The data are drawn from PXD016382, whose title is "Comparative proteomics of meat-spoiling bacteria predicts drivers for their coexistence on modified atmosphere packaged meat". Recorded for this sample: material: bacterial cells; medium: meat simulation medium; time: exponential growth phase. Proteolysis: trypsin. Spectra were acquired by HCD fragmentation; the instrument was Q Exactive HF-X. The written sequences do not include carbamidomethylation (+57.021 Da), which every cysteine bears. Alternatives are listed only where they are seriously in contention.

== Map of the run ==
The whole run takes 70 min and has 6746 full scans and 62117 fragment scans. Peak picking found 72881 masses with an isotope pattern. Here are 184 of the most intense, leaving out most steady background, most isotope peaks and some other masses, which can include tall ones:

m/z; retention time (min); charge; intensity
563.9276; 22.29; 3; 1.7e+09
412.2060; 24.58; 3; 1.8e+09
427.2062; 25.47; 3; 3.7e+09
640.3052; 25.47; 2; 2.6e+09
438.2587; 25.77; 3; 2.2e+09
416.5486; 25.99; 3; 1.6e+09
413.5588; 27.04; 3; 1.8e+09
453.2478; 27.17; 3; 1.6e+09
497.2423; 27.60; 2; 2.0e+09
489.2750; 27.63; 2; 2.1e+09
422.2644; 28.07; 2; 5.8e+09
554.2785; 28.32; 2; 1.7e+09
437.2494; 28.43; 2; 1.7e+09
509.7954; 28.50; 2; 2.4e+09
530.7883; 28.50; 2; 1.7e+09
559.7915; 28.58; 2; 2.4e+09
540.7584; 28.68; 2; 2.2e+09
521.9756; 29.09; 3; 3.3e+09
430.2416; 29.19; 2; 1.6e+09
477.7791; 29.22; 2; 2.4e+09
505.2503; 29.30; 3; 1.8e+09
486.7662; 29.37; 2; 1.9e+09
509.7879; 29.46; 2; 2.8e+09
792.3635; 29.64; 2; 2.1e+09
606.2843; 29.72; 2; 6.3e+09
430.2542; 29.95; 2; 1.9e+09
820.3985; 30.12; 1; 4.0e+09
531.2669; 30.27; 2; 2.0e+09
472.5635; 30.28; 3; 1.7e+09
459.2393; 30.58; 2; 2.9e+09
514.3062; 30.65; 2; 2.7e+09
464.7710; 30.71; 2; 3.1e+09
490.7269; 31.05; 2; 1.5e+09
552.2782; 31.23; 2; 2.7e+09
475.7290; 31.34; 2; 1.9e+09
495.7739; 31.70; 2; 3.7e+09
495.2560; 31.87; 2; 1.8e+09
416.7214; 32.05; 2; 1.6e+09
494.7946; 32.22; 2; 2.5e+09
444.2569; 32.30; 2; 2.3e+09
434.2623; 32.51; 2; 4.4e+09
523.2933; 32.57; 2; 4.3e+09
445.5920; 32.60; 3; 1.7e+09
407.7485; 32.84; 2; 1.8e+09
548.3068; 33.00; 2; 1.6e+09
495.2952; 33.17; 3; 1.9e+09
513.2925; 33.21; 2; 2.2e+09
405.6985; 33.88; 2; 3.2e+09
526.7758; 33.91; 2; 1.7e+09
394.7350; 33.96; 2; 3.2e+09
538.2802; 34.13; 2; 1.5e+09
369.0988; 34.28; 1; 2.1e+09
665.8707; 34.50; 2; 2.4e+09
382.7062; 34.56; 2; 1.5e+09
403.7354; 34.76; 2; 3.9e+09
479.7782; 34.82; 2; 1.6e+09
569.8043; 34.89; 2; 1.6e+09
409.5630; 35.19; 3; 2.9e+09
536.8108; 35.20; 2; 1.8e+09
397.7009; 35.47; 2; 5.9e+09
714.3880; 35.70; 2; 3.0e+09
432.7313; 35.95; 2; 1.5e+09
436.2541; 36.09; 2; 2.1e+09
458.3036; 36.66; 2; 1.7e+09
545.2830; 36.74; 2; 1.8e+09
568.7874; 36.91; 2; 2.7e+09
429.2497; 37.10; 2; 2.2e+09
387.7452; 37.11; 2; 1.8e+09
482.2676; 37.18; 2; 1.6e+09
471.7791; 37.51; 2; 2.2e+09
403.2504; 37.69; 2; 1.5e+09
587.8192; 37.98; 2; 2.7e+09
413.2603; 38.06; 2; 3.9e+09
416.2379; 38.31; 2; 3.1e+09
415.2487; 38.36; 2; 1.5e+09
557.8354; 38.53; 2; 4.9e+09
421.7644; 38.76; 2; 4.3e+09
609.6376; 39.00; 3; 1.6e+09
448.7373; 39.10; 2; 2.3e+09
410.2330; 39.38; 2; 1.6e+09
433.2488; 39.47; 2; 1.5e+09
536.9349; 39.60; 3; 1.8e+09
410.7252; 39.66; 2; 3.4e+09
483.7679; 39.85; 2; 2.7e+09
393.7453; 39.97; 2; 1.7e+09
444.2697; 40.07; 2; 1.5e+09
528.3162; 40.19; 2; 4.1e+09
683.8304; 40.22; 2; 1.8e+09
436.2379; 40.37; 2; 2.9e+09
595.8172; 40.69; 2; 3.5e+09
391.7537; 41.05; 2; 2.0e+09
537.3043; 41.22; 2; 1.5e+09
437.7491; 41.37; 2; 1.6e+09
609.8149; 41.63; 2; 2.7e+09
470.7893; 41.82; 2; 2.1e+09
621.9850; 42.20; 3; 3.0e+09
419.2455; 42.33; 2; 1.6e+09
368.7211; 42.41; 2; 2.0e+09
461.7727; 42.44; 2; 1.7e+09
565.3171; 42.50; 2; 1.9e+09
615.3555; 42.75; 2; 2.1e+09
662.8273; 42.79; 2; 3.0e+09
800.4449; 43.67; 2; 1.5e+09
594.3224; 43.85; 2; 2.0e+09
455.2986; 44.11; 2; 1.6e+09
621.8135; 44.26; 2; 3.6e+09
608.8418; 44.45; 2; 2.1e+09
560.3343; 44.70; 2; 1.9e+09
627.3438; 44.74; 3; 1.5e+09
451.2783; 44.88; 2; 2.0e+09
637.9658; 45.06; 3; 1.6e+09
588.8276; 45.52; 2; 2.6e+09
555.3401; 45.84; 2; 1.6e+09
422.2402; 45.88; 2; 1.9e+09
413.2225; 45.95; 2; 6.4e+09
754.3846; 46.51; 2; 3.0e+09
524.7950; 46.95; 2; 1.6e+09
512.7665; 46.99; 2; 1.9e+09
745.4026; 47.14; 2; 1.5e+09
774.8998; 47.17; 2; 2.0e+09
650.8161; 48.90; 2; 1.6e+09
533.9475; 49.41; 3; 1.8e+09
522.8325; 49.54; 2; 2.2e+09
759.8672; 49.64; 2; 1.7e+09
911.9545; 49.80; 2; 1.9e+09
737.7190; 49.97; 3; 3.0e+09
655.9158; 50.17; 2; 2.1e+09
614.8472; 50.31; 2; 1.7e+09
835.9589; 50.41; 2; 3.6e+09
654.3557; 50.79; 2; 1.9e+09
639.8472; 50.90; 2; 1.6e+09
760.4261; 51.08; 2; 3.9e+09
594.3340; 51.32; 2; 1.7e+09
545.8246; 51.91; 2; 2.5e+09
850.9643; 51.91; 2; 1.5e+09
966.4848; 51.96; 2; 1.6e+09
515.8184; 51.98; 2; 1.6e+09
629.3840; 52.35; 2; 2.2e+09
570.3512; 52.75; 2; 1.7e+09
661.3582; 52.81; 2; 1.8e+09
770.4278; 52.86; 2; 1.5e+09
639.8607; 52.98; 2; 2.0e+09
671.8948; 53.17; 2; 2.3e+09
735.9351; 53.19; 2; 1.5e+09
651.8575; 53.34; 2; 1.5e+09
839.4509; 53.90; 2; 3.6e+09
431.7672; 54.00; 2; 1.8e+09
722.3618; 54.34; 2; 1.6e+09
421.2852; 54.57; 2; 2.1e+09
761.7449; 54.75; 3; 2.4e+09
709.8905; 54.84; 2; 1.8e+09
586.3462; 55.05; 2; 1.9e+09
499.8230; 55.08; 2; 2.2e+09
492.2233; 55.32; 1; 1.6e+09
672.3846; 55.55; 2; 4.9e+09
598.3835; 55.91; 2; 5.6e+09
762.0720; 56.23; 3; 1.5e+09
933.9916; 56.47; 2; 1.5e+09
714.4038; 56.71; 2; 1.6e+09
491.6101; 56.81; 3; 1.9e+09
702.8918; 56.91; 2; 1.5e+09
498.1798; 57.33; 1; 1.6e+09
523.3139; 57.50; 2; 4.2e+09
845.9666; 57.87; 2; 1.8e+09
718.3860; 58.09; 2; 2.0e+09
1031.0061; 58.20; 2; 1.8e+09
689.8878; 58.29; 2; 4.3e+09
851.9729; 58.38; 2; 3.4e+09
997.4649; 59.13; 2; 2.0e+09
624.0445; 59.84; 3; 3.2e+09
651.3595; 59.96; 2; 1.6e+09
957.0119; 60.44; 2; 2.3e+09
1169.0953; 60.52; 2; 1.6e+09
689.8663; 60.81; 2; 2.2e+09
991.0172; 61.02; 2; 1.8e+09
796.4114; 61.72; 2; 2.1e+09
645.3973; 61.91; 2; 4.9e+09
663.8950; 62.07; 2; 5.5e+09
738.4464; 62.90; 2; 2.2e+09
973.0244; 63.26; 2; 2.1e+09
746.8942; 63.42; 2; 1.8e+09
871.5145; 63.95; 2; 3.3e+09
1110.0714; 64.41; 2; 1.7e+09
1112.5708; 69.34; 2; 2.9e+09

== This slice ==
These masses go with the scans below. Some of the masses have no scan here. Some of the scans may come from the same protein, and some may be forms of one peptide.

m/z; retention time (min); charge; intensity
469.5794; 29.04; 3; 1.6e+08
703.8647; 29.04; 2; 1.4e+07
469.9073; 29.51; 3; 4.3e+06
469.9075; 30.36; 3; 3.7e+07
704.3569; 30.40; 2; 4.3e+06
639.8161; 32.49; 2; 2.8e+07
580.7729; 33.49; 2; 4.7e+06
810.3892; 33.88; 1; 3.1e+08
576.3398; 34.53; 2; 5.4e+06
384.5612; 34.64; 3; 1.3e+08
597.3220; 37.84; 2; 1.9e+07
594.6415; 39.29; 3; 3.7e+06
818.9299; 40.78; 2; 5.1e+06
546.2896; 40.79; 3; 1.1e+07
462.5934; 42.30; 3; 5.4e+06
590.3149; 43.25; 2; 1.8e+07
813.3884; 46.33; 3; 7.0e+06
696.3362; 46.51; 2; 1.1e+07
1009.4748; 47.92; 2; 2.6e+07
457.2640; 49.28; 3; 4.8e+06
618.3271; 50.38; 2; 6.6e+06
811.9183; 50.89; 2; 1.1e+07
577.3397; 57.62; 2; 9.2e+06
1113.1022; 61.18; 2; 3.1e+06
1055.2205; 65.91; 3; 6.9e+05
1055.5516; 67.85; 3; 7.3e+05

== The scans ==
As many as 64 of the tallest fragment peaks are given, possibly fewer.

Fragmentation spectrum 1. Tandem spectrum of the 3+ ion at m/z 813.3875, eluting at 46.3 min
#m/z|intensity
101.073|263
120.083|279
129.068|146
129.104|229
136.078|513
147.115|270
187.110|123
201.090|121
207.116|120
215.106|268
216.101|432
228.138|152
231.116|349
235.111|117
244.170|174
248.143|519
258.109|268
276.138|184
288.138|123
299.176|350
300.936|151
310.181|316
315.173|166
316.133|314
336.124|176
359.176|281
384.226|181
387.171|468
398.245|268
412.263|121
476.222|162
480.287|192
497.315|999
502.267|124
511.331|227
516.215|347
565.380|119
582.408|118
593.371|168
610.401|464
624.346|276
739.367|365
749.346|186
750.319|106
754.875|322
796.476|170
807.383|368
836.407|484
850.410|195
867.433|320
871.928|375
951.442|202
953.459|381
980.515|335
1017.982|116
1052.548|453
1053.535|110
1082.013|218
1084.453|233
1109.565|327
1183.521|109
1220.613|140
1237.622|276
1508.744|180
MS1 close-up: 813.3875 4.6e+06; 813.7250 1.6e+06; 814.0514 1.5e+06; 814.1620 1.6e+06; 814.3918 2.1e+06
Top candidate: QFGAEYAYGDVQEIQDGKEYK (confidence 0.99)
Identified fragments: {"a(2)": 248.143, "immonium Y": 136.078, "y(14)²⁺": 836.407, "b(4)-NH3": 387.171, "y(16)²⁺": 953.459, "y(15)²⁺": 871.928, "precursor-H2O³⁺": 807.383, "y(6)": 739.367, "b(5)-NH3": 516.215, "y(8)": 980.515, "y(9)": 1109.565, "y(13)²⁺": 754.875, "y(7)": 867.433, "y(2)": 310.181, "b(3)-NH3": 316.133, "immonium F": 120.083, "y(10)": 1237.622, "y(5)": 624.346, "y(1)": 147.115, "internal-DV": 215.106, "internal-QE": 258.109, "a(1)": 101.073, "b(10)-H2O": 1084.453, "y(1)-H2O": 129.104, "y(19)²⁺": 1082.013, "y(7)-NH3": 850.410, "b(2)": 276.138, "y(13)": 1508.744, "internal-YGD": 336.124, "internal-GKE": 315.173, "internal-VQ": 228.138, "internal-GA": 129.068, "internal-DV-CO": 187.110, "internal-AE": 201.090, "internal-YA-CO": 207.116, "internal-YA": 235.111, "y(17)²⁺": 1017.982, "b(11)-H2O": 1183.521, "b(7)-NH3": 750.319}

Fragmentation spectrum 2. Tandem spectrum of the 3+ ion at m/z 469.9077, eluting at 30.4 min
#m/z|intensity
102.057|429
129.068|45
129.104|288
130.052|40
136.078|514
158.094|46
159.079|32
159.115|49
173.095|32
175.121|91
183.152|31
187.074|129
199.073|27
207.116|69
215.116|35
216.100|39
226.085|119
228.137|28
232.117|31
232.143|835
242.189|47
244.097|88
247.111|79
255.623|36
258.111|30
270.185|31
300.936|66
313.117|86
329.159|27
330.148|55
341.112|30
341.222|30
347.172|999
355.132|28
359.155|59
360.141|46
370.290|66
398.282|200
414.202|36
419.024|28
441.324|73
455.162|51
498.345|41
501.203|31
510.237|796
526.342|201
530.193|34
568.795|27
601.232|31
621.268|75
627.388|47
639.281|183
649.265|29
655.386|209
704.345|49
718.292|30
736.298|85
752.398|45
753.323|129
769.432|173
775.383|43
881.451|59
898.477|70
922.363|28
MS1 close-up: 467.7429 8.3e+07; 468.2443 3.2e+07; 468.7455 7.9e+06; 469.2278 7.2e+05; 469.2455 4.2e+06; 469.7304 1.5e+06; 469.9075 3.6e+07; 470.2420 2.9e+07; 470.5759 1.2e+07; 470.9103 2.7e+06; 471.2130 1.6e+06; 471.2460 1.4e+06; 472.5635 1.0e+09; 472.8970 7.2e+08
Top candidate: KLGVAGENEYN[Deamidated]GR (confidence 0.99)
Identified fragments: {"y(3)": 347.172, "y(2)": 232.143, "y(4)": 510.237, "immonium Y": 136.078, "immonium E": 102.057, "b(7)": 655.386, "b(6)": 526.342, "b(4)": 398.282, "y(5)": 639.281, "b(8)": 769.432, "y(6)": 753.323, "internal-GE": 187.074, "internal-EN-H2O": 226.085, "y(1)": 175.121, "internal-EN": 244.097, "y(6)-NH3": 736.298, "y(4)-NH3²⁺": 247.111, "y(5)-H2O": 621.268, "b(9)": 898.477, "b(9)-NH3": 881.451, "y(3)-NH3": 330.148, "a(7)": 627.388, "b(2)": 242.189, "y(1)-NH3": 158.094, "b(8)-NH3": 752.398, "internal-AG": 129.068, "a(6)": 498.345, "internal-EN-CO": 216.100, "y(4)²⁺": 255.623, "y(2)-NH3": 215.116, "internal-GE-CO": 159.079, "internal-LGV": 270.185, "internal-AGE": 258.111, "internal-LGVA": 341.222, "internal-GVA": 228.137, "y(8)-NH3": 922.363, "y(3)-H2O": 329.159}

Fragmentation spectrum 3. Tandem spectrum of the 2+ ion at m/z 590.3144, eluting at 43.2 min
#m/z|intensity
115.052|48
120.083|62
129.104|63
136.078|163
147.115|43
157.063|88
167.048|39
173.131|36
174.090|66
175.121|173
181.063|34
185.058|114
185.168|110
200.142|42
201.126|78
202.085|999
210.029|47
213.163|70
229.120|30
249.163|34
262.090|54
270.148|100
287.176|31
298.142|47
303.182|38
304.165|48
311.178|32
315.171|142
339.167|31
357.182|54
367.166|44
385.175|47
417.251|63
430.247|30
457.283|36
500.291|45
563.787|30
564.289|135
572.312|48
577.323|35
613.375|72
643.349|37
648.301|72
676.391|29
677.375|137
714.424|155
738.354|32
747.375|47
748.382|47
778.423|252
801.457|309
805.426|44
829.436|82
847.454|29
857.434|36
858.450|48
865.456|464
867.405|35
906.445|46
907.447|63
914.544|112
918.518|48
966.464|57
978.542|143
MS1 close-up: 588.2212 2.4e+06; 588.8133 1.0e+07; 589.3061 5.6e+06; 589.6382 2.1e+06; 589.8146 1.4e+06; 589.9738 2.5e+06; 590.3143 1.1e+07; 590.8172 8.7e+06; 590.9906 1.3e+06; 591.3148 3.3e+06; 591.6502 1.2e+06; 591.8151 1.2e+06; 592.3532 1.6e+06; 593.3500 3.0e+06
Top candidate: SNLSTLM[Oxidation]LER (confidence 0.99)
Identified fragments: {"b(2)": 202.085, "y(7)": 865.456, "y(7)-CH4SO": 801.457, "y(6)": 778.423, "y(1)": 175.121, "y(6)-CH4SO": 714.424, "y(8)": 978.542, "b(3)": 315.171, "y(5)": 677.375, "y(4)": 564.289, "b(2)-NH3": 185.058, "y(8)-CH4SO": 914.544, "internal-LS": 201.126, "y(5)-CH4SO": 613.375, "a(2)": 174.090, "y(3)": 417.251, "y(2)": 304.165, "b(8)-H2O": 858.450, "b(4)-NH3": 385.175, "b(3)-NH3": 298.142, "y(4)-CH4SO": 500.291, "internal-LS-CO": 173.131, "a(3)": 287.176, "y(7)-H2O": 847.454}

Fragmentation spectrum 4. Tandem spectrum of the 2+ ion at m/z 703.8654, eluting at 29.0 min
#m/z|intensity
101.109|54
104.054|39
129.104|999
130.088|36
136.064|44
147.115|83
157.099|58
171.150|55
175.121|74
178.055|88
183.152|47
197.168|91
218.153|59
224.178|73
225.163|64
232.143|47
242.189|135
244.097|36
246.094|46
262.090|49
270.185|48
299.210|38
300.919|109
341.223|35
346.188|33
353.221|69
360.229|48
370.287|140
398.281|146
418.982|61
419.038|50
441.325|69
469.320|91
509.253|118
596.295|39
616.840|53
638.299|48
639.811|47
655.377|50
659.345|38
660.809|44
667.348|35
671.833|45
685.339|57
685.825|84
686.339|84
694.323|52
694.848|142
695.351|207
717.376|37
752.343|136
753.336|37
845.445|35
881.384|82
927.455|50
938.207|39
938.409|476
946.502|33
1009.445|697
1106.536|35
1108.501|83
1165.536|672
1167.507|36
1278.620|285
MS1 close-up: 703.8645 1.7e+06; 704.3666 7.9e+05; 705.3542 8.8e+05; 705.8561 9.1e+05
Relative to scan 2, the neutral mass is about 0.99 Da lighter. The peaks in common include scan 2's b(2), b(4), b(7), y(1) and y(2). Moved by the same mass: that scan's y(3) to 346.188, y(4) to 509.253, y(5) to 638.299, y(6) to 752.343.
Top candidate: KLGVAGENEYNGR (confidence 0.99)
Identified fragments: {"internal-GV-CO": 129.104, "y(9)": 1009.445, "y(11)": 1165.536, "y(8)": 938.409, "y(12)": 1278.620, "precursor-NH3²⁺": 695.351, "b(4)": 398.281, "precursor-H2O²⁺": 694.848, "a(4)": 370.287, "y(6)": 752.343, "b(2)": 242.189, "y(4)": 509.253, "b(5)": 469.320, "y(10)": 1108.501, "y(7)": 881.384, "y(1)": 175.121, "b(2)-H2O": 224.178, "a(5)": 441.325, "b(2)-NH3": 225.163, "internal-GV": 157.099, "a(1)": 101.109, "b(7)": 655.377, "internal-LGV": 270.185, "y(5)": 638.299, "y(12)²⁺": 639.811, "y(2)": 232.143, "b(3)": 299.210, "internal-EN": 244.097, "internal-LGVA": 341.223, "y(3)": 346.188}

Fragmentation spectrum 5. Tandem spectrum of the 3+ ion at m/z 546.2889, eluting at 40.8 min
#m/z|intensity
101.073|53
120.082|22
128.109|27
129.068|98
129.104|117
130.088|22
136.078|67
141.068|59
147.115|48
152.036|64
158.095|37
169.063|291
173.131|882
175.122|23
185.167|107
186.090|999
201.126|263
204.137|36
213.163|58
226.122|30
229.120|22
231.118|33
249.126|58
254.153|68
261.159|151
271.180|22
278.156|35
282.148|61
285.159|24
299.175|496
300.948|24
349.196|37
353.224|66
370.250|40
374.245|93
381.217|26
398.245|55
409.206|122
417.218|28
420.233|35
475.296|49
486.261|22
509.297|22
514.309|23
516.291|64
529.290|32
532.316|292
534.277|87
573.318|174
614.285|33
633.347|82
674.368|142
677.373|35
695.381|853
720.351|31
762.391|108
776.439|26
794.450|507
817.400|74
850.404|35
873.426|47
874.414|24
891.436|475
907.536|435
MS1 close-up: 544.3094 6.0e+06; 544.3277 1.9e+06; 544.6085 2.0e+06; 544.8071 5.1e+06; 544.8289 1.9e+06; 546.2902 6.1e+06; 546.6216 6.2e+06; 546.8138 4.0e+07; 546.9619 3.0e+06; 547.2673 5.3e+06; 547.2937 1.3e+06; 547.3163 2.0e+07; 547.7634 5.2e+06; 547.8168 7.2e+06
Top candidate: DKLEYSNLTGNNLR (confidence 0.90)
Identified fragments: {"y(5)": 573.318, "y(6)": 674.368, "immonium Y": 136.078, "y(4)": 516.291, "y(1)-NH3": 158.095, "b(7)": 850.404, "b(2)-H2O": 226.122, "y(1)": 175.122, "y(2)-NH3": 271.180, "b(4)": 486.261}
Further peaks fit a co-eluting peptide: GQLVYGTLGGK, charge 2, m/z 546.81; its peaks: y(1) 147.115, b(2) 186.090, y(2) 204.137, y(3) 261.159, b(3) 299.175, y(4) 374.245, b(4) 398.245, y(5) 475.296, y(6) 532.316, y(7) 695.381, y(8) 794.450, y(9) 907.536

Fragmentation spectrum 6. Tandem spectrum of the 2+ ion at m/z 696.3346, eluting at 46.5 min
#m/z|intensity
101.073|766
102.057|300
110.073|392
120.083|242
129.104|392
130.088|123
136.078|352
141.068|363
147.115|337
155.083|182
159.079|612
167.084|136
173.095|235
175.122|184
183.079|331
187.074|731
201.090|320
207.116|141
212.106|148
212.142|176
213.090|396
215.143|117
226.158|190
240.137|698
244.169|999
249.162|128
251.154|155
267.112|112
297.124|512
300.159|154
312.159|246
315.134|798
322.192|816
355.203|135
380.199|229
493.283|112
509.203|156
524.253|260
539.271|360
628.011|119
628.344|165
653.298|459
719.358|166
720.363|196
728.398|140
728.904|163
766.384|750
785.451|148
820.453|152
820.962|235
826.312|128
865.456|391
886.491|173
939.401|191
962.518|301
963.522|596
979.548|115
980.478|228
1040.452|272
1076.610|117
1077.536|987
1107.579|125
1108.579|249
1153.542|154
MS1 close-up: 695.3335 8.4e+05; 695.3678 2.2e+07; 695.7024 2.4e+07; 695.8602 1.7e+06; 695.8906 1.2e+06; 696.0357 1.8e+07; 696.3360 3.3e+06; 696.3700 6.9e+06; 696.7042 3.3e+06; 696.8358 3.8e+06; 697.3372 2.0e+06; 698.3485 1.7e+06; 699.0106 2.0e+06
Top candidate: EADPNVLESDFR (confidence 0.99)
Identified fragments: {"y(2)": 322.192, "y(6)": 766.384, "y(5)": 653.298, "y(7)": 865.456, "b(2)-H2O": 183.079, "b(2)": 201.090, "a(1)": 102.057, "y(4)": 524.253, "immonium F": 120.083, "a(2)": 173.095, "y(1)": 175.122, "b(5)-H2O": 509.203}

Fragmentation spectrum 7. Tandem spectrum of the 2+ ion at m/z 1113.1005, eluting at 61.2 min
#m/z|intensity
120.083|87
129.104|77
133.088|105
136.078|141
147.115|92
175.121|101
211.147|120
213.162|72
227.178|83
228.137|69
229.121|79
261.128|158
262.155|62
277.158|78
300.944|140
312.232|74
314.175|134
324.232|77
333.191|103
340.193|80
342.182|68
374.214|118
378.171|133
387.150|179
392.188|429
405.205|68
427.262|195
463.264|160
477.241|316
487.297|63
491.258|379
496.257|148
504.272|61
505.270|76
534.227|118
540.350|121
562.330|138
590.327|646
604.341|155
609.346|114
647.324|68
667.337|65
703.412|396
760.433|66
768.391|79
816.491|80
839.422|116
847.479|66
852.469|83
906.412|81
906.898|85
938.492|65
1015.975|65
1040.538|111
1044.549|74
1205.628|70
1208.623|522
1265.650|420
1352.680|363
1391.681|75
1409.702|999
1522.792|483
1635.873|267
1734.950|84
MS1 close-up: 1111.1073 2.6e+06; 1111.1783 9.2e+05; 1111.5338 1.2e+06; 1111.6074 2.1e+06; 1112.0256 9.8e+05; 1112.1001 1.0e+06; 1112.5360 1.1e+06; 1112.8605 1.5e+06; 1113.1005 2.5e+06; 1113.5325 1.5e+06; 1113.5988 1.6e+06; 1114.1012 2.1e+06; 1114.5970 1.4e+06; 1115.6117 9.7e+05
Top candidate: IYDVVIIGSGPAGMTAALYASR (confidence 0.99)
Identified fragments: {"y(15)": 1409.702, "b(5)": 590.327, "y(12)": 1208.623, "y(16)": 1522.792, "b(3)": 392.188, "y(13)": 1265.650, "b(6)": 703.412, "b(4)": 491.258, "y(14)": 1352.680, "internal-YDVV": 477.241, "y(17)": 1635.873, "internal-DVVI": 427.262, "a(4)": 463.264, "y(4)": 496.257, "immonium Y": 136.078, "a(5)": 562.330, "internal-DVV": 314.175, "internal-YDV": 378.171, "y(5)": 609.346, "y(10)": 1040.538, "y(3)": 333.191, "y(1)": 175.121, "y(18)": 1734.950, "y(8)": 852.469, "internal-II": 227.178, "b(7)": 816.491, "b(2)": 277.158, "y(15)-H2O": 1391.681, "internal-VVI": 312.232, "internal-VI": 213.162, "y(2)": 262.155}

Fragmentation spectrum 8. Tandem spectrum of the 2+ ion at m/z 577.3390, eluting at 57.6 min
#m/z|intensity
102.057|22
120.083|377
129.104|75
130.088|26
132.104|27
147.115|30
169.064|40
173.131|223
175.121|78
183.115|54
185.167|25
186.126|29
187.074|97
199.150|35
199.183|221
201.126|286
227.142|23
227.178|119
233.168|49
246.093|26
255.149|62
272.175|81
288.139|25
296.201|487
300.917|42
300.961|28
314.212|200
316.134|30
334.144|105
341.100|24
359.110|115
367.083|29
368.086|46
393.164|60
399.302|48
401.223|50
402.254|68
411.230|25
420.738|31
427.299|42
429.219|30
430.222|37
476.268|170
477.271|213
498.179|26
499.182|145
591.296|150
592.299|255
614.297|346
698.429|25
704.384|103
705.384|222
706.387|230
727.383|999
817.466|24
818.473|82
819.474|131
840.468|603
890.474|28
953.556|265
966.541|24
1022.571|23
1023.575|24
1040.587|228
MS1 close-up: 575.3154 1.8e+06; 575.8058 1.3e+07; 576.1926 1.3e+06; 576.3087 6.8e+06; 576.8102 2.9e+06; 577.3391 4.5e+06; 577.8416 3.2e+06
Top candidate: LSLPDKLDPR (confidence 0.65)
Identified fragments: {"y(7)": 840.468, "b(3)-H2O": 296.201, "b(2)": 201.126, "y(8)": 953.556, "y(9)": 1040.587, "a(2)": 173.131, "b(3)": 314.212, "y(2)": 272.175, "y(1)": 175.121, "y(2)-NH3": 255.149, "b(2)-H2O": 183.115, "y(7)²⁺": 420.738, "y(9)-H2O 13C": 1023.575, "y(9)-H2O": 1022.571}
Further peaks fit a co-eluting peptide: EGFLLDGFPR, charge 2, m/z 575.80; its peaks: b(2) 187.074, b(3) 334.144, y(4) 476.268, y(5) 591.296, y(6) 704.384, y(7) 817.466

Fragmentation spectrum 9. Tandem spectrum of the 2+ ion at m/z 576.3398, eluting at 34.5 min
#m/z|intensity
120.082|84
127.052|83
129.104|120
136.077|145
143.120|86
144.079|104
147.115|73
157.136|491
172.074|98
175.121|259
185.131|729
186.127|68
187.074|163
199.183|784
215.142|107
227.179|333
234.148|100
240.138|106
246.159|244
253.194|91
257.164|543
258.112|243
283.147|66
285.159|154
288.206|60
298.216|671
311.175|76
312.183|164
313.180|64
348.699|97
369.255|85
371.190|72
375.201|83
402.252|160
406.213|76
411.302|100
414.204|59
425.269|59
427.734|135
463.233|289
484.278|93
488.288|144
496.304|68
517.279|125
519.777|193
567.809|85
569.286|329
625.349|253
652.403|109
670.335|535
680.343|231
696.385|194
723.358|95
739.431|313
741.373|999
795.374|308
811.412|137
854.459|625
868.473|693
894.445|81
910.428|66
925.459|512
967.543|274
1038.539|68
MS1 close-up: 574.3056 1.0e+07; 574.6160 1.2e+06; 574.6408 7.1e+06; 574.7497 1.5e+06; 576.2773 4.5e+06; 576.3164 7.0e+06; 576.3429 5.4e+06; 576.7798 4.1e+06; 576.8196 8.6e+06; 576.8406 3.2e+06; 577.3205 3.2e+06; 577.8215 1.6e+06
Top candidate: AIIIATGAEHR (confidence 0.99)
Identified fragments: {"y(7)": 741.373, "internal-II-CO": 199.183, "b(2)": 185.131, "b(3)": 298.216, "y(8)": 854.459, "y(6)": 670.335, "a(2)": 157.136, "internal-II": 227.179, "y(5)": 569.286, "y(9)": 967.543, "y(1)": 175.121, "internal-GAE": 258.112, "y(2)": 312.183, "y(8)²⁺": 427.734, "b(4)": 411.302, "y(7)-H2O": 723.358, "y(9)²⁺": 484.278, "y(7)²⁺": 371.190}

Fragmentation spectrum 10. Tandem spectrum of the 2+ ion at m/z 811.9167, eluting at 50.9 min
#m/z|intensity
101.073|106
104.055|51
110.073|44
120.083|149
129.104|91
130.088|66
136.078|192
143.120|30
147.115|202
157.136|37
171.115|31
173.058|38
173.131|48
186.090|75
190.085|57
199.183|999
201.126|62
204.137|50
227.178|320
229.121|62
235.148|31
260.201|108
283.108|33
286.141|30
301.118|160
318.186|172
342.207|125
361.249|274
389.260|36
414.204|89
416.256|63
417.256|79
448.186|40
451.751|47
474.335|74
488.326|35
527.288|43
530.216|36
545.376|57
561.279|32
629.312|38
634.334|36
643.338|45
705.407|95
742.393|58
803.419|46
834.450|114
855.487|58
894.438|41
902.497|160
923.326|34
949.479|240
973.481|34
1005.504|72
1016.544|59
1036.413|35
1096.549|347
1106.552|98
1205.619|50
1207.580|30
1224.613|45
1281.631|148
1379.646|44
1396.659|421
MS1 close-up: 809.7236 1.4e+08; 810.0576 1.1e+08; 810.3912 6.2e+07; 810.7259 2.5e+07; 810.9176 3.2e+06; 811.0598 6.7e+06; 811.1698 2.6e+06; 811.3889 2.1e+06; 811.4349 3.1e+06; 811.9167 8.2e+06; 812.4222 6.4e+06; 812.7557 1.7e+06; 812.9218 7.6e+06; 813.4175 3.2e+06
Top candidate: IIDGQFDECAITLK (confidence 0.99)
Identified fragments: {"a(2)": 199.183, "y(12)": 1396.659, "y(9)": 1096.549, "b(2)": 227.178, "y(3)": 361.249, "y(8)": 949.479, "y(1)": 147.115, "internal-DGQ": 301.118, "immonium F": 120.083, "y(11)": 1281.631, "b(3)": 342.207, "y(7)": 834.450, "y(2)": 260.201, "immonium Q": 101.073, "y(6)": 705.407, "y(1)-H2O": 129.104, "internal-IDGQ": 414.204, "internal-GQ": 186.090, "y(4)": 474.335, "y(1)-NH3": 130.088, "internal-ID-CO": 201.126, "internal-ID": 229.121, "y(5)": 545.376, "y(10)": 1224.613, "y(12)-NH3": 1379.646, "b(5)": 527.288, "internal-DGQF": 448.186, "internal-DG": 173.058, "internal-IDG": 286.141, "y(10)-NH3": 1207.580}

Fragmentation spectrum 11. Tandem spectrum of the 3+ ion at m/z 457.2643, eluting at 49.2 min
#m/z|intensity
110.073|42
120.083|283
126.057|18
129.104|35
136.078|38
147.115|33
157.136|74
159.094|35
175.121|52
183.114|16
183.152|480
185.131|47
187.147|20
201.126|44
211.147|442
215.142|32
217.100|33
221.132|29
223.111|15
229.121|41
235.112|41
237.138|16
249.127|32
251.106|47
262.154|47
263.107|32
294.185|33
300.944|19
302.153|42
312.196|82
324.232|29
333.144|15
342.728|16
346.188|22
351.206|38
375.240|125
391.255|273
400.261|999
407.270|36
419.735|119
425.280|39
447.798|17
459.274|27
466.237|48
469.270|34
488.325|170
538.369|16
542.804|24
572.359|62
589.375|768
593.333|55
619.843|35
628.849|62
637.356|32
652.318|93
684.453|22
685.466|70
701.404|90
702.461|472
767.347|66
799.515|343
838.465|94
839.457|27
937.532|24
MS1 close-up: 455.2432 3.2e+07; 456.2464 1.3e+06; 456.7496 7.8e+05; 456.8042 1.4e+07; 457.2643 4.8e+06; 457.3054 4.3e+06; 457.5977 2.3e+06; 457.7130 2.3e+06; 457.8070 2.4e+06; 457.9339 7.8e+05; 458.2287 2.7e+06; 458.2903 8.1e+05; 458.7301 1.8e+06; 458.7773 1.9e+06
Top candidate: IATFVHELINGR (confidence 0.99)
Identified fragments: {"immonium F": 120.083, "y(7)²⁺": 419.735, "y(7)": 838.465, "y(6)": 701.404, "a(2)": 157.136, "y(5)": 572.359, "y(11)²⁺": 628.849, "y(10)²⁺": 593.333, "y(1)": 175.121, "b(2)": 185.131, "immonium H": 110.073, "y(6)²⁺": 351.206, "y(11)-H2O²⁺": 619.843, "y(8)²⁺": 469.270, "y(4)": 459.274, "y(8)": 937.532, "y(9)²⁺": 542.804, "y(3)": 346.188}
Further peaks fit a co-eluting peptide: IPLTIISR, charge 2, m/z 456.80; its peaks: b(2) 211.147, y(2) 262.154, b(3) 324.232, y(3) 375.240, b(4) 425.280, y(4) 488.325, b(5) 538.369, y(5) 589.375, y(6) 702.461, y(7) 799.515

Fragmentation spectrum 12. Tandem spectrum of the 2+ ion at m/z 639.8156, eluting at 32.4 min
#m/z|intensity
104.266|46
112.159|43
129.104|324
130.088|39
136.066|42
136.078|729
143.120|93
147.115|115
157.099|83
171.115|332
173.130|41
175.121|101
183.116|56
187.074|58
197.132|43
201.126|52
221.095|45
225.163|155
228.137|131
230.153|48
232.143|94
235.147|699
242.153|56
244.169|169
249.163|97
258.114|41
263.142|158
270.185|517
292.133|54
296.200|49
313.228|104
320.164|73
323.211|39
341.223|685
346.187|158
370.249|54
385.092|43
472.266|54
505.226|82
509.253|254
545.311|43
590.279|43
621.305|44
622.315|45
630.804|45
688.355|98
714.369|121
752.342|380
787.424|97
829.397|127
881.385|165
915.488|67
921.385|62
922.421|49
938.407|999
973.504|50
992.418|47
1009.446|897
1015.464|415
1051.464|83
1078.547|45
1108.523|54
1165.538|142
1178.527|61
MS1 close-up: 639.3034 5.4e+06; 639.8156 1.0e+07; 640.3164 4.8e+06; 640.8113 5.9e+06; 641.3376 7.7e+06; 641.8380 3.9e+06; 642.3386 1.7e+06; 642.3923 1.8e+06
Compared with scan 4, this peptide measures about 128.10 Da lighter. The peaks in common include that scan's y(3), y(4), y(6), y(7), y(8), y(9), y(10) and y(11). Moved by the same mass: that scan's b(3) to 171.115 (b(2) here), b(4) to 270.185 (b(3) here), b(5) to 341.223 (b(4) here).
Top candidate: LGVAGENEYNGR (confidence 0.99)
Identified fragments: {"y(8)": 938.407, "y(9)": 1009.446, "immonium Y": 136.078, "b(4)": 341.223, "b(3)": 270.185, "y(6)": 752.342, "b(2)": 171.115, "internal-GV-CO": 129.104, "y(4)": 509.253, "y(7)": 881.385, "y(3)": 346.187, "y(11)": 1165.538, "internal-GVA": 228.137, "a(4)": 313.228, "y(1)": 175.121, "y(2)": 232.143, "a(2)": 143.120, "internal-GV": 157.099, "y(9)²⁺": 505.226, "y(8)-NH3": 921.385, "internal-GE": 187.074, "y(10)": 1108.523, "y(9)-NH3": 992.418, "precursor-H2O²⁺": 630.804, "b(4)-H2O": 323.211}
Further peaks fit a co-eluting peptide: VYGEDGGQMPPK, charge 2, m/z 639.30; its peaks: y(1) 147.115, y(2) 244.169, b(2) 263.142, b(3) 320.164, y(4) 472.266, y(7) 714.369, y(8) 829.397, y(10) 1015.464, y(11) 1178.527

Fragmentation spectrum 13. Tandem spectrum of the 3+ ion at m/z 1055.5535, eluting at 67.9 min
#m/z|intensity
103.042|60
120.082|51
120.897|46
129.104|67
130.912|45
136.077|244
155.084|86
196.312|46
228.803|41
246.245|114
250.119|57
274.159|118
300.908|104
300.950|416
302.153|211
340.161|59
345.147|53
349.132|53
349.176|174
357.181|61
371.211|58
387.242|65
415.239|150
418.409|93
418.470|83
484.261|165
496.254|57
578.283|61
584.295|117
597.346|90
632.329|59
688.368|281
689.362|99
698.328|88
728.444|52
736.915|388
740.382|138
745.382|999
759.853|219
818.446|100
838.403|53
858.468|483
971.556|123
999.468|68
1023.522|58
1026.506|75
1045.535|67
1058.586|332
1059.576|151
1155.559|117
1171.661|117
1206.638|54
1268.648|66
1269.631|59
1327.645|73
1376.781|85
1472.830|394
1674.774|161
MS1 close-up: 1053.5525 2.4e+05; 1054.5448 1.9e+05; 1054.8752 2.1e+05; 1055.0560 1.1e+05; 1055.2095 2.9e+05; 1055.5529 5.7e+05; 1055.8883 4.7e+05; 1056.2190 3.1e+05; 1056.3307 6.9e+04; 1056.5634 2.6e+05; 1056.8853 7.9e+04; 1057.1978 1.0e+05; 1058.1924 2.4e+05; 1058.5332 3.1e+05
Top candidate: GVPGGQMINTAEIENYP[Oxidation]GFLSILGPELSDK at M+2 (confidence 0.50) or GVPGGQM[Oxidation]INTAEIENYPGFLSILGPELSDK at M+2 (confidence 0.35)
Identified fragments under the best match: {"y(7)": 745.382, "y(8)": 858.468, "y(10)": 1058.586, "y(6)": 688.368, "immonium Y": 136.077, "y(3)": 349.176, "b(16)": 1674.774, "b(8)": 740.382, "y(9)": 971.556, "b(12)": 1155.559, "internal-PGGQMI": 584.295, "y(11)": 1171.661, "internal-PG": 155.084, "b(11)": 1026.506, "a(2)": 129.104, "b(13)": 1268.648, "internal-IEN": 357.181, "b(6)": 496.254, "immonium F": 120.082}

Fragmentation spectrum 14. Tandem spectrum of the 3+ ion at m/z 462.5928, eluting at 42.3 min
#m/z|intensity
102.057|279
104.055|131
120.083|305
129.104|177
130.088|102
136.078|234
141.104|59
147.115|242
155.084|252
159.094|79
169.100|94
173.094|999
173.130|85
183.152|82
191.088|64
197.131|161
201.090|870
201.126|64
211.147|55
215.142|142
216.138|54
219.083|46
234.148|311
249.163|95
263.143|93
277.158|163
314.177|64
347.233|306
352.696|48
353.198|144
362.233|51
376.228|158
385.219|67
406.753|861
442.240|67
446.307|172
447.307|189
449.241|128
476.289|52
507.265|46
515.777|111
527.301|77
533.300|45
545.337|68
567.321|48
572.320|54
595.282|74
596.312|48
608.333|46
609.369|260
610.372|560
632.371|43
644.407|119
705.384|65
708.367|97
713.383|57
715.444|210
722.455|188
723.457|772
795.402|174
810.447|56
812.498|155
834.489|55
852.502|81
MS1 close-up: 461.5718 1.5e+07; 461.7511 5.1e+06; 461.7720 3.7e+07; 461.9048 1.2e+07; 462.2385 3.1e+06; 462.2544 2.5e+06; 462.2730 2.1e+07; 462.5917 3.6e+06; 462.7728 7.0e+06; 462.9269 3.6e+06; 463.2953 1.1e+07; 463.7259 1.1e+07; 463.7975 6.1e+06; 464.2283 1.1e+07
Top candidate: EIIFNHVTEGVK (confidence 0.90)
Identified fragments: {"immonium F": 120.083, "a(1)": 102.057, "y(1)": 147.115, "y(1)-H2O": 129.104, "a(2)": 215.142, "y(9)²⁺": 515.777, "y(1)-NH3": 130.088, "y(7)²⁺": 385.219, "y(8)²⁺": 442.240, "y(10)²⁺": 572.320, "y(9)-NH3²⁺": 507.265, "y(5)": 533.300, "y(6)": 632.371}
Further peaks fit a co-eluting peptide: AEIYVLSK, charge 2, m/z 461.77; its peaks: b(2) 201.090, y(2) 234.148, b(3) 314.177, y(3) 347.233, y(4) 446.307, y(5) 609.369, y(6) 722.455

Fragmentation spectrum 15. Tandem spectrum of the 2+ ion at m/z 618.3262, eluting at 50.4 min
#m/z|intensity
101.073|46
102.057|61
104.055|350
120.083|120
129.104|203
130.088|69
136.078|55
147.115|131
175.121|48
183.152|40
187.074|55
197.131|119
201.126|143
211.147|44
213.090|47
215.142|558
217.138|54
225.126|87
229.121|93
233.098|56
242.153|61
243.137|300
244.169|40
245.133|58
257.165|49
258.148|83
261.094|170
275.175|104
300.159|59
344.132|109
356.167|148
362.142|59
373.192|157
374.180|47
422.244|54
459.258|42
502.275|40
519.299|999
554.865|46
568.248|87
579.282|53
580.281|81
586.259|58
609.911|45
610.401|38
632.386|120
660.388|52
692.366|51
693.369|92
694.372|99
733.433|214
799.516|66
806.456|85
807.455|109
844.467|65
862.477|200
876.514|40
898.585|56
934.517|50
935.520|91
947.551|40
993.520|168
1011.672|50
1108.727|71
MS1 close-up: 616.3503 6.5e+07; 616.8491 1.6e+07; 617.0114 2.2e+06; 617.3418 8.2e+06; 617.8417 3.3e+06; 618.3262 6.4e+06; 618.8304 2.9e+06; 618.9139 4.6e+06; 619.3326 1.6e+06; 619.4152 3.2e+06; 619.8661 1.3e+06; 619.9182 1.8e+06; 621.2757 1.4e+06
Top candidate: ELMETIPFQK (confidence 0.90)
Identified fragments: {"y(4)": 519.299, "a(2)": 215.142, "immonium M": 104.055, "b(2)": 243.137, "y(6)": 733.433, "y(1)-H2O": 129.104, "y(7)": 862.477, "internal-ME": 261.094, "y(8)": 993.520, "internal-PFQ": 373.192, "b(3)-H2O": 356.167, "y(1)": 147.115, "immonium F": 120.083, "y(5)": 632.386, "internal-MET-H2O": 344.132, "y(2)": 275.175, "b(2)-H2O": 225.126, "y(2)-NH3": 258.148, "y(1)-NH3": 130.088, "y(7)-H2O": 844.467, "a(1)": 102.057, "internal-MET": 362.142, "b(5)-H2O": 586.259, "internal-LM": 245.133, "internal-ME-CO": 233.098, "y(3)": 422.244, "internal-LM-CO": 217.138, "y(2)-H2O": 257.165, "b(3)": 374.180, "immonium Q": 101.073, "internal-IP": 211.147, "y(4)-NH3": 502.275, "internal-IP-CO": 183.152}
Further peaks fit a co-eluting peptide: KPLVALNQILK, charge 2, m/z 618.91; its peaks: y(7) 799.516, y(8) 898.585, y(9) 1011.672, y(10) 1108.727

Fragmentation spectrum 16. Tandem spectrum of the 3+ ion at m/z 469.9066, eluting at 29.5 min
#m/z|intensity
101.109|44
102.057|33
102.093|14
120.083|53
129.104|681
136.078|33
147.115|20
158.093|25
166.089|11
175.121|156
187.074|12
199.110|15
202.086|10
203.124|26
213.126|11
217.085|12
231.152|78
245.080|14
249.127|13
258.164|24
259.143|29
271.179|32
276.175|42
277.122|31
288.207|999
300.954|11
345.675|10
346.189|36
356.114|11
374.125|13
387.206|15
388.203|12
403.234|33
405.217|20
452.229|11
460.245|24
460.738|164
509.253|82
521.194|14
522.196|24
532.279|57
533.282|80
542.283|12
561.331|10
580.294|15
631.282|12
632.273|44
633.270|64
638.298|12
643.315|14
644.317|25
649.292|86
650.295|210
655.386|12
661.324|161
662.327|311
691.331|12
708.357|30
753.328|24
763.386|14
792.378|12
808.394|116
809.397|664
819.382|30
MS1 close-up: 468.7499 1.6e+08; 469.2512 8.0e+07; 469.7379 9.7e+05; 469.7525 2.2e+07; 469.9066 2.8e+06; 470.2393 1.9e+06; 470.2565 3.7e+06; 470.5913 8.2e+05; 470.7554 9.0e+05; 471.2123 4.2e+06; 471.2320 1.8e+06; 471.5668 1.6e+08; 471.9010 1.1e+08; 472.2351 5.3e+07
The same precursor as scan 2. A modification may sit on another residue here, which would move the fragments between the two sites. Recurring here: that scan's b(7), y(1) and y(6).
Top candidate: KLGVAGEN[Deamidated]EYNGR (confidence 0.75)
Identified fragments: {"y(1)": 175.121, "y(4)": 509.253, "a(1)": 101.109, "y(3)": 346.189, "immonium E": 102.057, "immonium Y": 136.078, "y(1)-NH3": 158.093, "y(6)": 753.328, "b(7)": 655.386, "y(5)": 638.298}

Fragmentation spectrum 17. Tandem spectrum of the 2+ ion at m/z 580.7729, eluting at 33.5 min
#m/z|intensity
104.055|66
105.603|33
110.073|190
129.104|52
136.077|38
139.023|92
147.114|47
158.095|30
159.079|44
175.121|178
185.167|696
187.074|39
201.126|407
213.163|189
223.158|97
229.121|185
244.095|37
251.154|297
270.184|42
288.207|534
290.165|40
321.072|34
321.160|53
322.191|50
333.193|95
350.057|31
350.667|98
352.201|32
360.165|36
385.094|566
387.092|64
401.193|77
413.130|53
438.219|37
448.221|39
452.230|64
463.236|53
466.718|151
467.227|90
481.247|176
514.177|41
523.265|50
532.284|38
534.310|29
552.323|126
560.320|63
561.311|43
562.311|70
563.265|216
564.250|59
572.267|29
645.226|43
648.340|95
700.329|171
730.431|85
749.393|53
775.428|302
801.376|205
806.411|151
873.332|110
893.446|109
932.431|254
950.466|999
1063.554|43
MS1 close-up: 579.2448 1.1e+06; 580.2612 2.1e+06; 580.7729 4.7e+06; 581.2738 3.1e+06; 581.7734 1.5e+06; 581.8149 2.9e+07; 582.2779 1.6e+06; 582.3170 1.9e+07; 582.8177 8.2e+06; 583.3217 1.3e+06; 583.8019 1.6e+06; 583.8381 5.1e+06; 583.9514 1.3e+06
Top candidate: DIMTHCDIR (confidence 0.99)
Identified fragments: {"y(2)": 288.207, "a(2)": 201.126, "y(4)": 563.265, "y(6)": 801.376, "immonium H": 110.073, "b(2)": 229.121, "y(1)": 175.121, "y(5)": 700.329, "y(7)²⁺": 466.718, "b(7)": 873.332, "y(5)²⁺": 350.667, "y(6)²⁺": 401.193, "immonium M": 104.055, "internal-HCD": 413.130, "internal-THCD": 514.177, "b(3)": 360.165, "y(1)-NH3": 158.095}

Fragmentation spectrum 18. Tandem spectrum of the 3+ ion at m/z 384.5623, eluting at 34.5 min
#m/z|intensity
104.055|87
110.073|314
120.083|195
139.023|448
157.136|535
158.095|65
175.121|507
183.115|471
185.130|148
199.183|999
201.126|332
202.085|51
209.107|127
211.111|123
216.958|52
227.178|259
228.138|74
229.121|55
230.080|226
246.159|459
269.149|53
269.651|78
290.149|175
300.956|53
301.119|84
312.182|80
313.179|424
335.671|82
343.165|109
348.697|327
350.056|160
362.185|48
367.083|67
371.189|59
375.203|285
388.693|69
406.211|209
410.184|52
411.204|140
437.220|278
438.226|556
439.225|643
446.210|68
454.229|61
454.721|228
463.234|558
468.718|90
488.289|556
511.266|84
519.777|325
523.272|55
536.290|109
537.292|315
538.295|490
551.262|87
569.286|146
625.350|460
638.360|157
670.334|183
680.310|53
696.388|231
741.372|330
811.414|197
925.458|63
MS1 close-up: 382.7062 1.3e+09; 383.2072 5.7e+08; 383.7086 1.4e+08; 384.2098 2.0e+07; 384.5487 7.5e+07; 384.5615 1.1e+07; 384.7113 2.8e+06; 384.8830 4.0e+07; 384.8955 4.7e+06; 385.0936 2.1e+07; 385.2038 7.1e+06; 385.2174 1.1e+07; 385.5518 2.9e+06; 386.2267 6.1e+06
The same neutral mass as scan 9, in a different charge state and at about the same time. Shared peaks include scan 9's b(2), y(1), y(2), y(5), y(6), y(7) and y(7)²⁺.
Top candidate: AIIIATGAEHR (confidence 0.99)
Identified fragments: {"a(2)": 157.136, "y(1)": 175.121, "y(7)": 741.372, "immonium H": 110.073, "y(6)": 670.334, "b(2)": 185.130, "y(5)": 569.286, "y(6)²⁺": 335.671, "y(2)": 312.182, "y(1)-NH3": 158.095, "y(7)²⁺": 371.189, "y(7)-H2O²⁺": 362.185}

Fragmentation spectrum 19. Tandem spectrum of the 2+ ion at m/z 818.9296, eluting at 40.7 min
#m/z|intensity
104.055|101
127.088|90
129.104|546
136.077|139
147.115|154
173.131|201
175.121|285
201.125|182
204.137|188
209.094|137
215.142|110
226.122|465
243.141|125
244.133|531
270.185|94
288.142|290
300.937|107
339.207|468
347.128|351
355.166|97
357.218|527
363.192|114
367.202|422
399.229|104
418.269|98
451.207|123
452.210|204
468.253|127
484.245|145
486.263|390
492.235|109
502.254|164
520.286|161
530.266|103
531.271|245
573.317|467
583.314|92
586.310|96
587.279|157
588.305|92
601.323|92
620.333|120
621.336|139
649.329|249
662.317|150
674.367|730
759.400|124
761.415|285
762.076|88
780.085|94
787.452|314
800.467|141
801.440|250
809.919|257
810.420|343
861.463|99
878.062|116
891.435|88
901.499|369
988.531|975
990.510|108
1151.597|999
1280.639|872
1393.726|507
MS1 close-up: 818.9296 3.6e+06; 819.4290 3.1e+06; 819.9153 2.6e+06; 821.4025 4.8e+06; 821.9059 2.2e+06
Same neutral mass as scan 5, at another charge and at about the same time. The peaks in common include that scan's b(4), y(1), y(5) and y(6).
Top candidate: DKLEYSNLTGNNLR (confidence 0.99)
Identified fragments: {"y(10)": 1151.597, "y(9)": 988.531, "y(11)": 1280.639, "y(6)": 674.367, "b(2)": 244.133, "b(3)": 357.218, "y(12)": 1393.726, "b(3)-H2O": 339.207, "y(5)": 573.317, "b(2)-H2O": 226.122, "b(4)": 486.263, "y(8)": 901.499, "precursor-NH3²⁺": 810.420, "y(7)": 787.452, "y(1)": 175.121, "y(13)²⁺": 761.415, "precursor-H2O²⁺": 809.919, "b(5)": 649.329, "immonium Y": 136.077, "a(5)": 621.336, "b(4)-H2O": 468.253, "internal-LT": 215.142}

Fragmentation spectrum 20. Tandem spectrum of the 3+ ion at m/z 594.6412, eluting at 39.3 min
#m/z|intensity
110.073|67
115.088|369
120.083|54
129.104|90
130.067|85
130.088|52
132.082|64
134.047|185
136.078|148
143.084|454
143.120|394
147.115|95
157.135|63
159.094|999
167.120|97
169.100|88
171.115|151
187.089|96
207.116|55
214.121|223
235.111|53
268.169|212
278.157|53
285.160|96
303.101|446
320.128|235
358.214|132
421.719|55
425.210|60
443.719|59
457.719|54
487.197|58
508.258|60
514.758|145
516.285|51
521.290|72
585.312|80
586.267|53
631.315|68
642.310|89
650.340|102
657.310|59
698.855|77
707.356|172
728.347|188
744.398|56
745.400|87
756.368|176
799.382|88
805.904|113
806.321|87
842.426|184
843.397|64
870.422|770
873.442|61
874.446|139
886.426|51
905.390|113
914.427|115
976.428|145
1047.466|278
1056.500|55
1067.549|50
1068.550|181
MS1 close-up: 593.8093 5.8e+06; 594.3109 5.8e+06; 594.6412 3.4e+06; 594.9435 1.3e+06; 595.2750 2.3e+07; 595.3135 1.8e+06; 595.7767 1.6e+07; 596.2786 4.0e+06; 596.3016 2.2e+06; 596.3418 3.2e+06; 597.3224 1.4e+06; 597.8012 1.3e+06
Top candidate: GIVDICAQHHGTTLMK at M+1 (confidence 0.90)
Identified fragments: {"a(2)": 143.120, "y(13)²⁺": 756.368, "b(2)": 171.115, "y(14)²⁺": 805.904, "y(1)": 147.115, "y(1)-H2O": 129.104, "y(11)²⁺": 642.310, "y(12)²⁺": 698.855, "immonium H": 110.073, "y(2)": 278.157, "y(1)-NH3": 130.088}

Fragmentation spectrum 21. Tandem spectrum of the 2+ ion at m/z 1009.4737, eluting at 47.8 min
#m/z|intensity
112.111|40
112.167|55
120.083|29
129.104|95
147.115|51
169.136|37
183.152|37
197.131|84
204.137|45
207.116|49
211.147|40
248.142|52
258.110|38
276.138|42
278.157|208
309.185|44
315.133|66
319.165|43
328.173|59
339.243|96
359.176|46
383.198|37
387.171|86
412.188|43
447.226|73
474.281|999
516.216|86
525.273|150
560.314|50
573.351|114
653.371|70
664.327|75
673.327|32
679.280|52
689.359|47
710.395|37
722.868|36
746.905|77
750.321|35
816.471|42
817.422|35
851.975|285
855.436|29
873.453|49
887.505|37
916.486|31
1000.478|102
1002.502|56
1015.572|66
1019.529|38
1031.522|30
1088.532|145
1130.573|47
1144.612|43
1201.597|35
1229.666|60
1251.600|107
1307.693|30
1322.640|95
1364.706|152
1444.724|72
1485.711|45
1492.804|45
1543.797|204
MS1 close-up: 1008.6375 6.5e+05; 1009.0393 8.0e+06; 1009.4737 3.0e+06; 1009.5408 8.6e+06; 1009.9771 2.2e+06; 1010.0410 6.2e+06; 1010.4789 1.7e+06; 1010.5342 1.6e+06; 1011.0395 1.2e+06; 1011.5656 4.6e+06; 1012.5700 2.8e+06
Relative to scan 1, the neutral mass is about 420.21 Da lighter. Recurring here: scan 1's b(2) and y(1). Shifted by that mass: scan 1's y(5) to 204.137 (y(2) here), y(6) to 319.165 (y(3) here), y(7) to 447.226 (y(4) here), y(8) to 560.314 (y(5) here), y(9) to 689.359 (y(6) here).
Top candidate: QFGAEYAYGDVQEIQDGK (confidence 0.99)
Identified fragments: {"y(10)": 1088.532, "y(11)": 1251.600, "precursor-H2O²⁺": 1000.478, "y(12)": 1322.640, "y(1)-H2O": 129.104, "b(5)-NH3": 516.216, "b(4)-NH3": 387.171, "y(4)": 447.226, "a(2)": 248.142, "b(6)-NH3": 679.280, "y(1)": 147.115, "y(5)": 560.314, "y(6)": 689.359, "y(13)": 1485.711, "y(2)": 204.137, "y(3)": 319.165, "b(2)": 276.138, "internal-GAE": 258.110, "y(7)": 817.422, "b(7)-NH3": 750.321, "y(8)": 916.486, "y(9)": 1031.522, "immonium F": 120.083}
Further peaks fit a co-eluting peptide: AAGDPIKGYEGAASGVVPVMK, charge 2, m/z 1009.04; its peaks: y(2) 278.157, b(4) 315.133, b(5) 412.188, y(4) 474.281, b(6) 525.273, y(5) 573.351, b(7) 653.371, b(8) 710.395, y(8) 816.471, b(9) 873.453, b(10) 1002.502, y(11) 1015.572, y(12) 1144.612, b(13) 1201.597, y(14) 1364.706, b(16) 1444.724, y(15) 1492.804, b(17) 1543.797

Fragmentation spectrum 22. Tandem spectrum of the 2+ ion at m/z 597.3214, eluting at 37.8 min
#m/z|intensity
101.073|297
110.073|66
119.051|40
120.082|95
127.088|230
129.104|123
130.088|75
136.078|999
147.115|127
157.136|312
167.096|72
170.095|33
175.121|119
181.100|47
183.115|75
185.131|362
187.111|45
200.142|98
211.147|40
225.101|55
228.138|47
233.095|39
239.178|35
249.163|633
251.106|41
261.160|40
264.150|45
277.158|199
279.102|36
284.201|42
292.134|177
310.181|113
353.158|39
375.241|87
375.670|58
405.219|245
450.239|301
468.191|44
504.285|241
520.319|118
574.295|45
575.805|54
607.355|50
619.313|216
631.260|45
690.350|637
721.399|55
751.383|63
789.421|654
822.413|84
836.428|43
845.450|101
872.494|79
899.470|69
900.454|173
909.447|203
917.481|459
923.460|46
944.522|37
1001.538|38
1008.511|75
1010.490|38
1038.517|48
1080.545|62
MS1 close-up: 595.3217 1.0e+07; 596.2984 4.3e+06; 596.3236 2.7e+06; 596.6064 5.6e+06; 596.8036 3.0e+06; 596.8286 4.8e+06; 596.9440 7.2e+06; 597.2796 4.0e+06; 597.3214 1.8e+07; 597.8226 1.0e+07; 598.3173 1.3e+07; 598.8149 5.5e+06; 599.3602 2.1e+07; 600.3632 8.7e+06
Top candidate: LYQVADETVR (confidence 0.99)
Identified fragments: {"immonium Y": 136.078, "y(7)": 789.421, "b(6)": 690.350, "a(2)": 249.163, "y(8)": 917.481, "y(8)-H2O²⁺": 450.239, "immonium Q": 101.073, "b(3)": 405.219, "b(4)": 504.285, "y(5)": 619.313, "b(2)": 277.158, "internal-YQ": 292.134, "y(8)-NH3": 900.454, "y(1)": 175.121, "internal-QV-CO": 200.142, "y(3)": 375.241, "y(8)-H2O": 899.470, "y(9)": 1080.545, "internal-QV": 228.138}
Further peaks fit a co-eluting peptide: ALVSATEM[Oxidation]LNK, charge 2, m/z 596.83; its peaks: y(1) 147.115, b(2) 185.131, y(2) 261.160, b(3) 284.201, y(7) 822.413, y(8) 909.447, y(9) 1008.511

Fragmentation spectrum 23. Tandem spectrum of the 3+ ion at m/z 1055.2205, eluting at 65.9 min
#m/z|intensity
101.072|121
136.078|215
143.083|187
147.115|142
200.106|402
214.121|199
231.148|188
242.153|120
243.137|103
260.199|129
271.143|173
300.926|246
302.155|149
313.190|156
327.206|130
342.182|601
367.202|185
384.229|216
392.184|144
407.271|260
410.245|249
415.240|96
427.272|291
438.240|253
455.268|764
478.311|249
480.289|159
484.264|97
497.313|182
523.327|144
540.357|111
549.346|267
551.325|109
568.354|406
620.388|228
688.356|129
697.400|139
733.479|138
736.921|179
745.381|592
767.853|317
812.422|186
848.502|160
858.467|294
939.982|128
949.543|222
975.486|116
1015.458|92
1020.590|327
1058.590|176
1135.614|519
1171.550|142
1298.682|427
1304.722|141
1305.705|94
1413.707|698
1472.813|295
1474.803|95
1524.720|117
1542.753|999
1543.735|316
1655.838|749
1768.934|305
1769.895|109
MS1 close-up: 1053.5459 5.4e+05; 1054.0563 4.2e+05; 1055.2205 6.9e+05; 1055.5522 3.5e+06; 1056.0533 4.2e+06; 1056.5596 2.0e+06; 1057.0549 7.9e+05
Top candidate: GVPGGQM[Oxidation]INTAEIENYPGFLSILGPELSDK at M+1 (confidence 0.65) or GVP[Oxidation]GGQMINTAEIENYPGFLSILGPELSDK at M+1 (confidence 0.15)
Identified fragments under the best match: {"y(7)": 745.381, "y(14)": 1472.813, "y(8)": 858.467, "immonium Y": 136.078, "y(14)²⁺": 736.921, "y(10)": 1058.590, "y(1)": 147.115, "b(12)": 1171.550, "y(6)": 688.356, "y(17)²⁺": 939.982, "immonium Q": 101.072}

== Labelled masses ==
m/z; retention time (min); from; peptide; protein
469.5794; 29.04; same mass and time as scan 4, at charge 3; KLGVAGENEYNGR; trxB
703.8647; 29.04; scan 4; KLGVAGENEYNGR; trxB
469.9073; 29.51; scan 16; KLGVAGEN[Deamidated]EYNGR (uncertain); trxB, if the peptide is right
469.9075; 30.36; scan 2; KLGVAGENEYN[Deamidated]GR; trxB
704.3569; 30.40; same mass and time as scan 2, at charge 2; KLGVAGENEYN[Deamidated]GR; trxB
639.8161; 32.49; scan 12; LGVAGENEYNGR; trxB
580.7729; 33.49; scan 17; DIMTHCDIR; dhaS
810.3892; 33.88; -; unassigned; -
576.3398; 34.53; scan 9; AIIIATGAEHR; trxB
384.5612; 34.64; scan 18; AIIIATGAEHR; trxB
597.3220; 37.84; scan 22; LYQVADETVR; Phosphohydrolase (A0A7Z8CX49)
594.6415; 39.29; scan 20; GIVDICAQHHGTTLMK at M+1; Phosphohydrolase (A0A7Z8CX49)
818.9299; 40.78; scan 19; DKLEYSNLTGNNLR; Phosphohydrolase (A0A7Z8CX49)
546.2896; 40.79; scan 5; DKLEYSNLTGNNLR; Phosphohydrolase (A0A7Z8CX49)
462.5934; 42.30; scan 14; EIIFNHVTEGVK; Phosphohydrolase (A0A7Z8CX49)
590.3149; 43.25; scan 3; SNLSTLM[Oxidation]LER; trxB
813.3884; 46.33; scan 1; QFGAEYAYGDVQEIQDGKEYK; trxB
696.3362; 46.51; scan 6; EADPNVLESDFR; a variant or close relative of Phosphohydrolase (A0A7Z8CX49)
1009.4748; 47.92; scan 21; QFGAEYAYGDVQEIQDGK; trxB
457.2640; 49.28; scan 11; IATFVHELINGR; Phosphohydrolase (A0A7Z8CX49)
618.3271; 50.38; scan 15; ELMETIPFQK; dhaS
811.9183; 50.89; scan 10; IIDGQFDECAITLK; Phosphohydrolase (A0A7Z8CX49)
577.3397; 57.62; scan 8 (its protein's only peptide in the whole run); LSLPDKLDPR (uncertain); Ig-like domain-containing protein (A0AAW9K040), if the peptide is right (rests on one peptide)
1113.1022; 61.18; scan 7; IYDVVIIGSGPAGMTAALYASR; trxB
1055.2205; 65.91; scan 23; GVPGGQM[Oxidation]INTAEIENYPGFLSILGPELSDK at M+1 (site uncertain); trxB
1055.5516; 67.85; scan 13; GVPGGQMINTAEIENYP[Oxidation]GFLSILGPELSDK at M+2 (site uncertain); trxB

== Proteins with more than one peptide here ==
- Scans 1, 2, 3, 4, 7, 9, 12, 13, 18, 21 and 23: 8 peptides of Thioredoxin reductase (trxB, A0A2R7ZY51). These scans cover residues 7-68, 75-95 and 108-131 of its 315 residues. Scan 16 may belong here too.
- Scans 5, 6, 10, 11, 14, 19, 20 and 22: 7 peptides of Phosphohydrolase (CKN69_09725, A0A7Z8CX49) or of its close relatives.
- Scans 15 and 17: 2 peptides of Dihydroxyacetone kinase transcriptional activator DhaS (dhaS, A0AAW8RA78). These scans cover residues 17-26 and 31-39 of its 192 residues.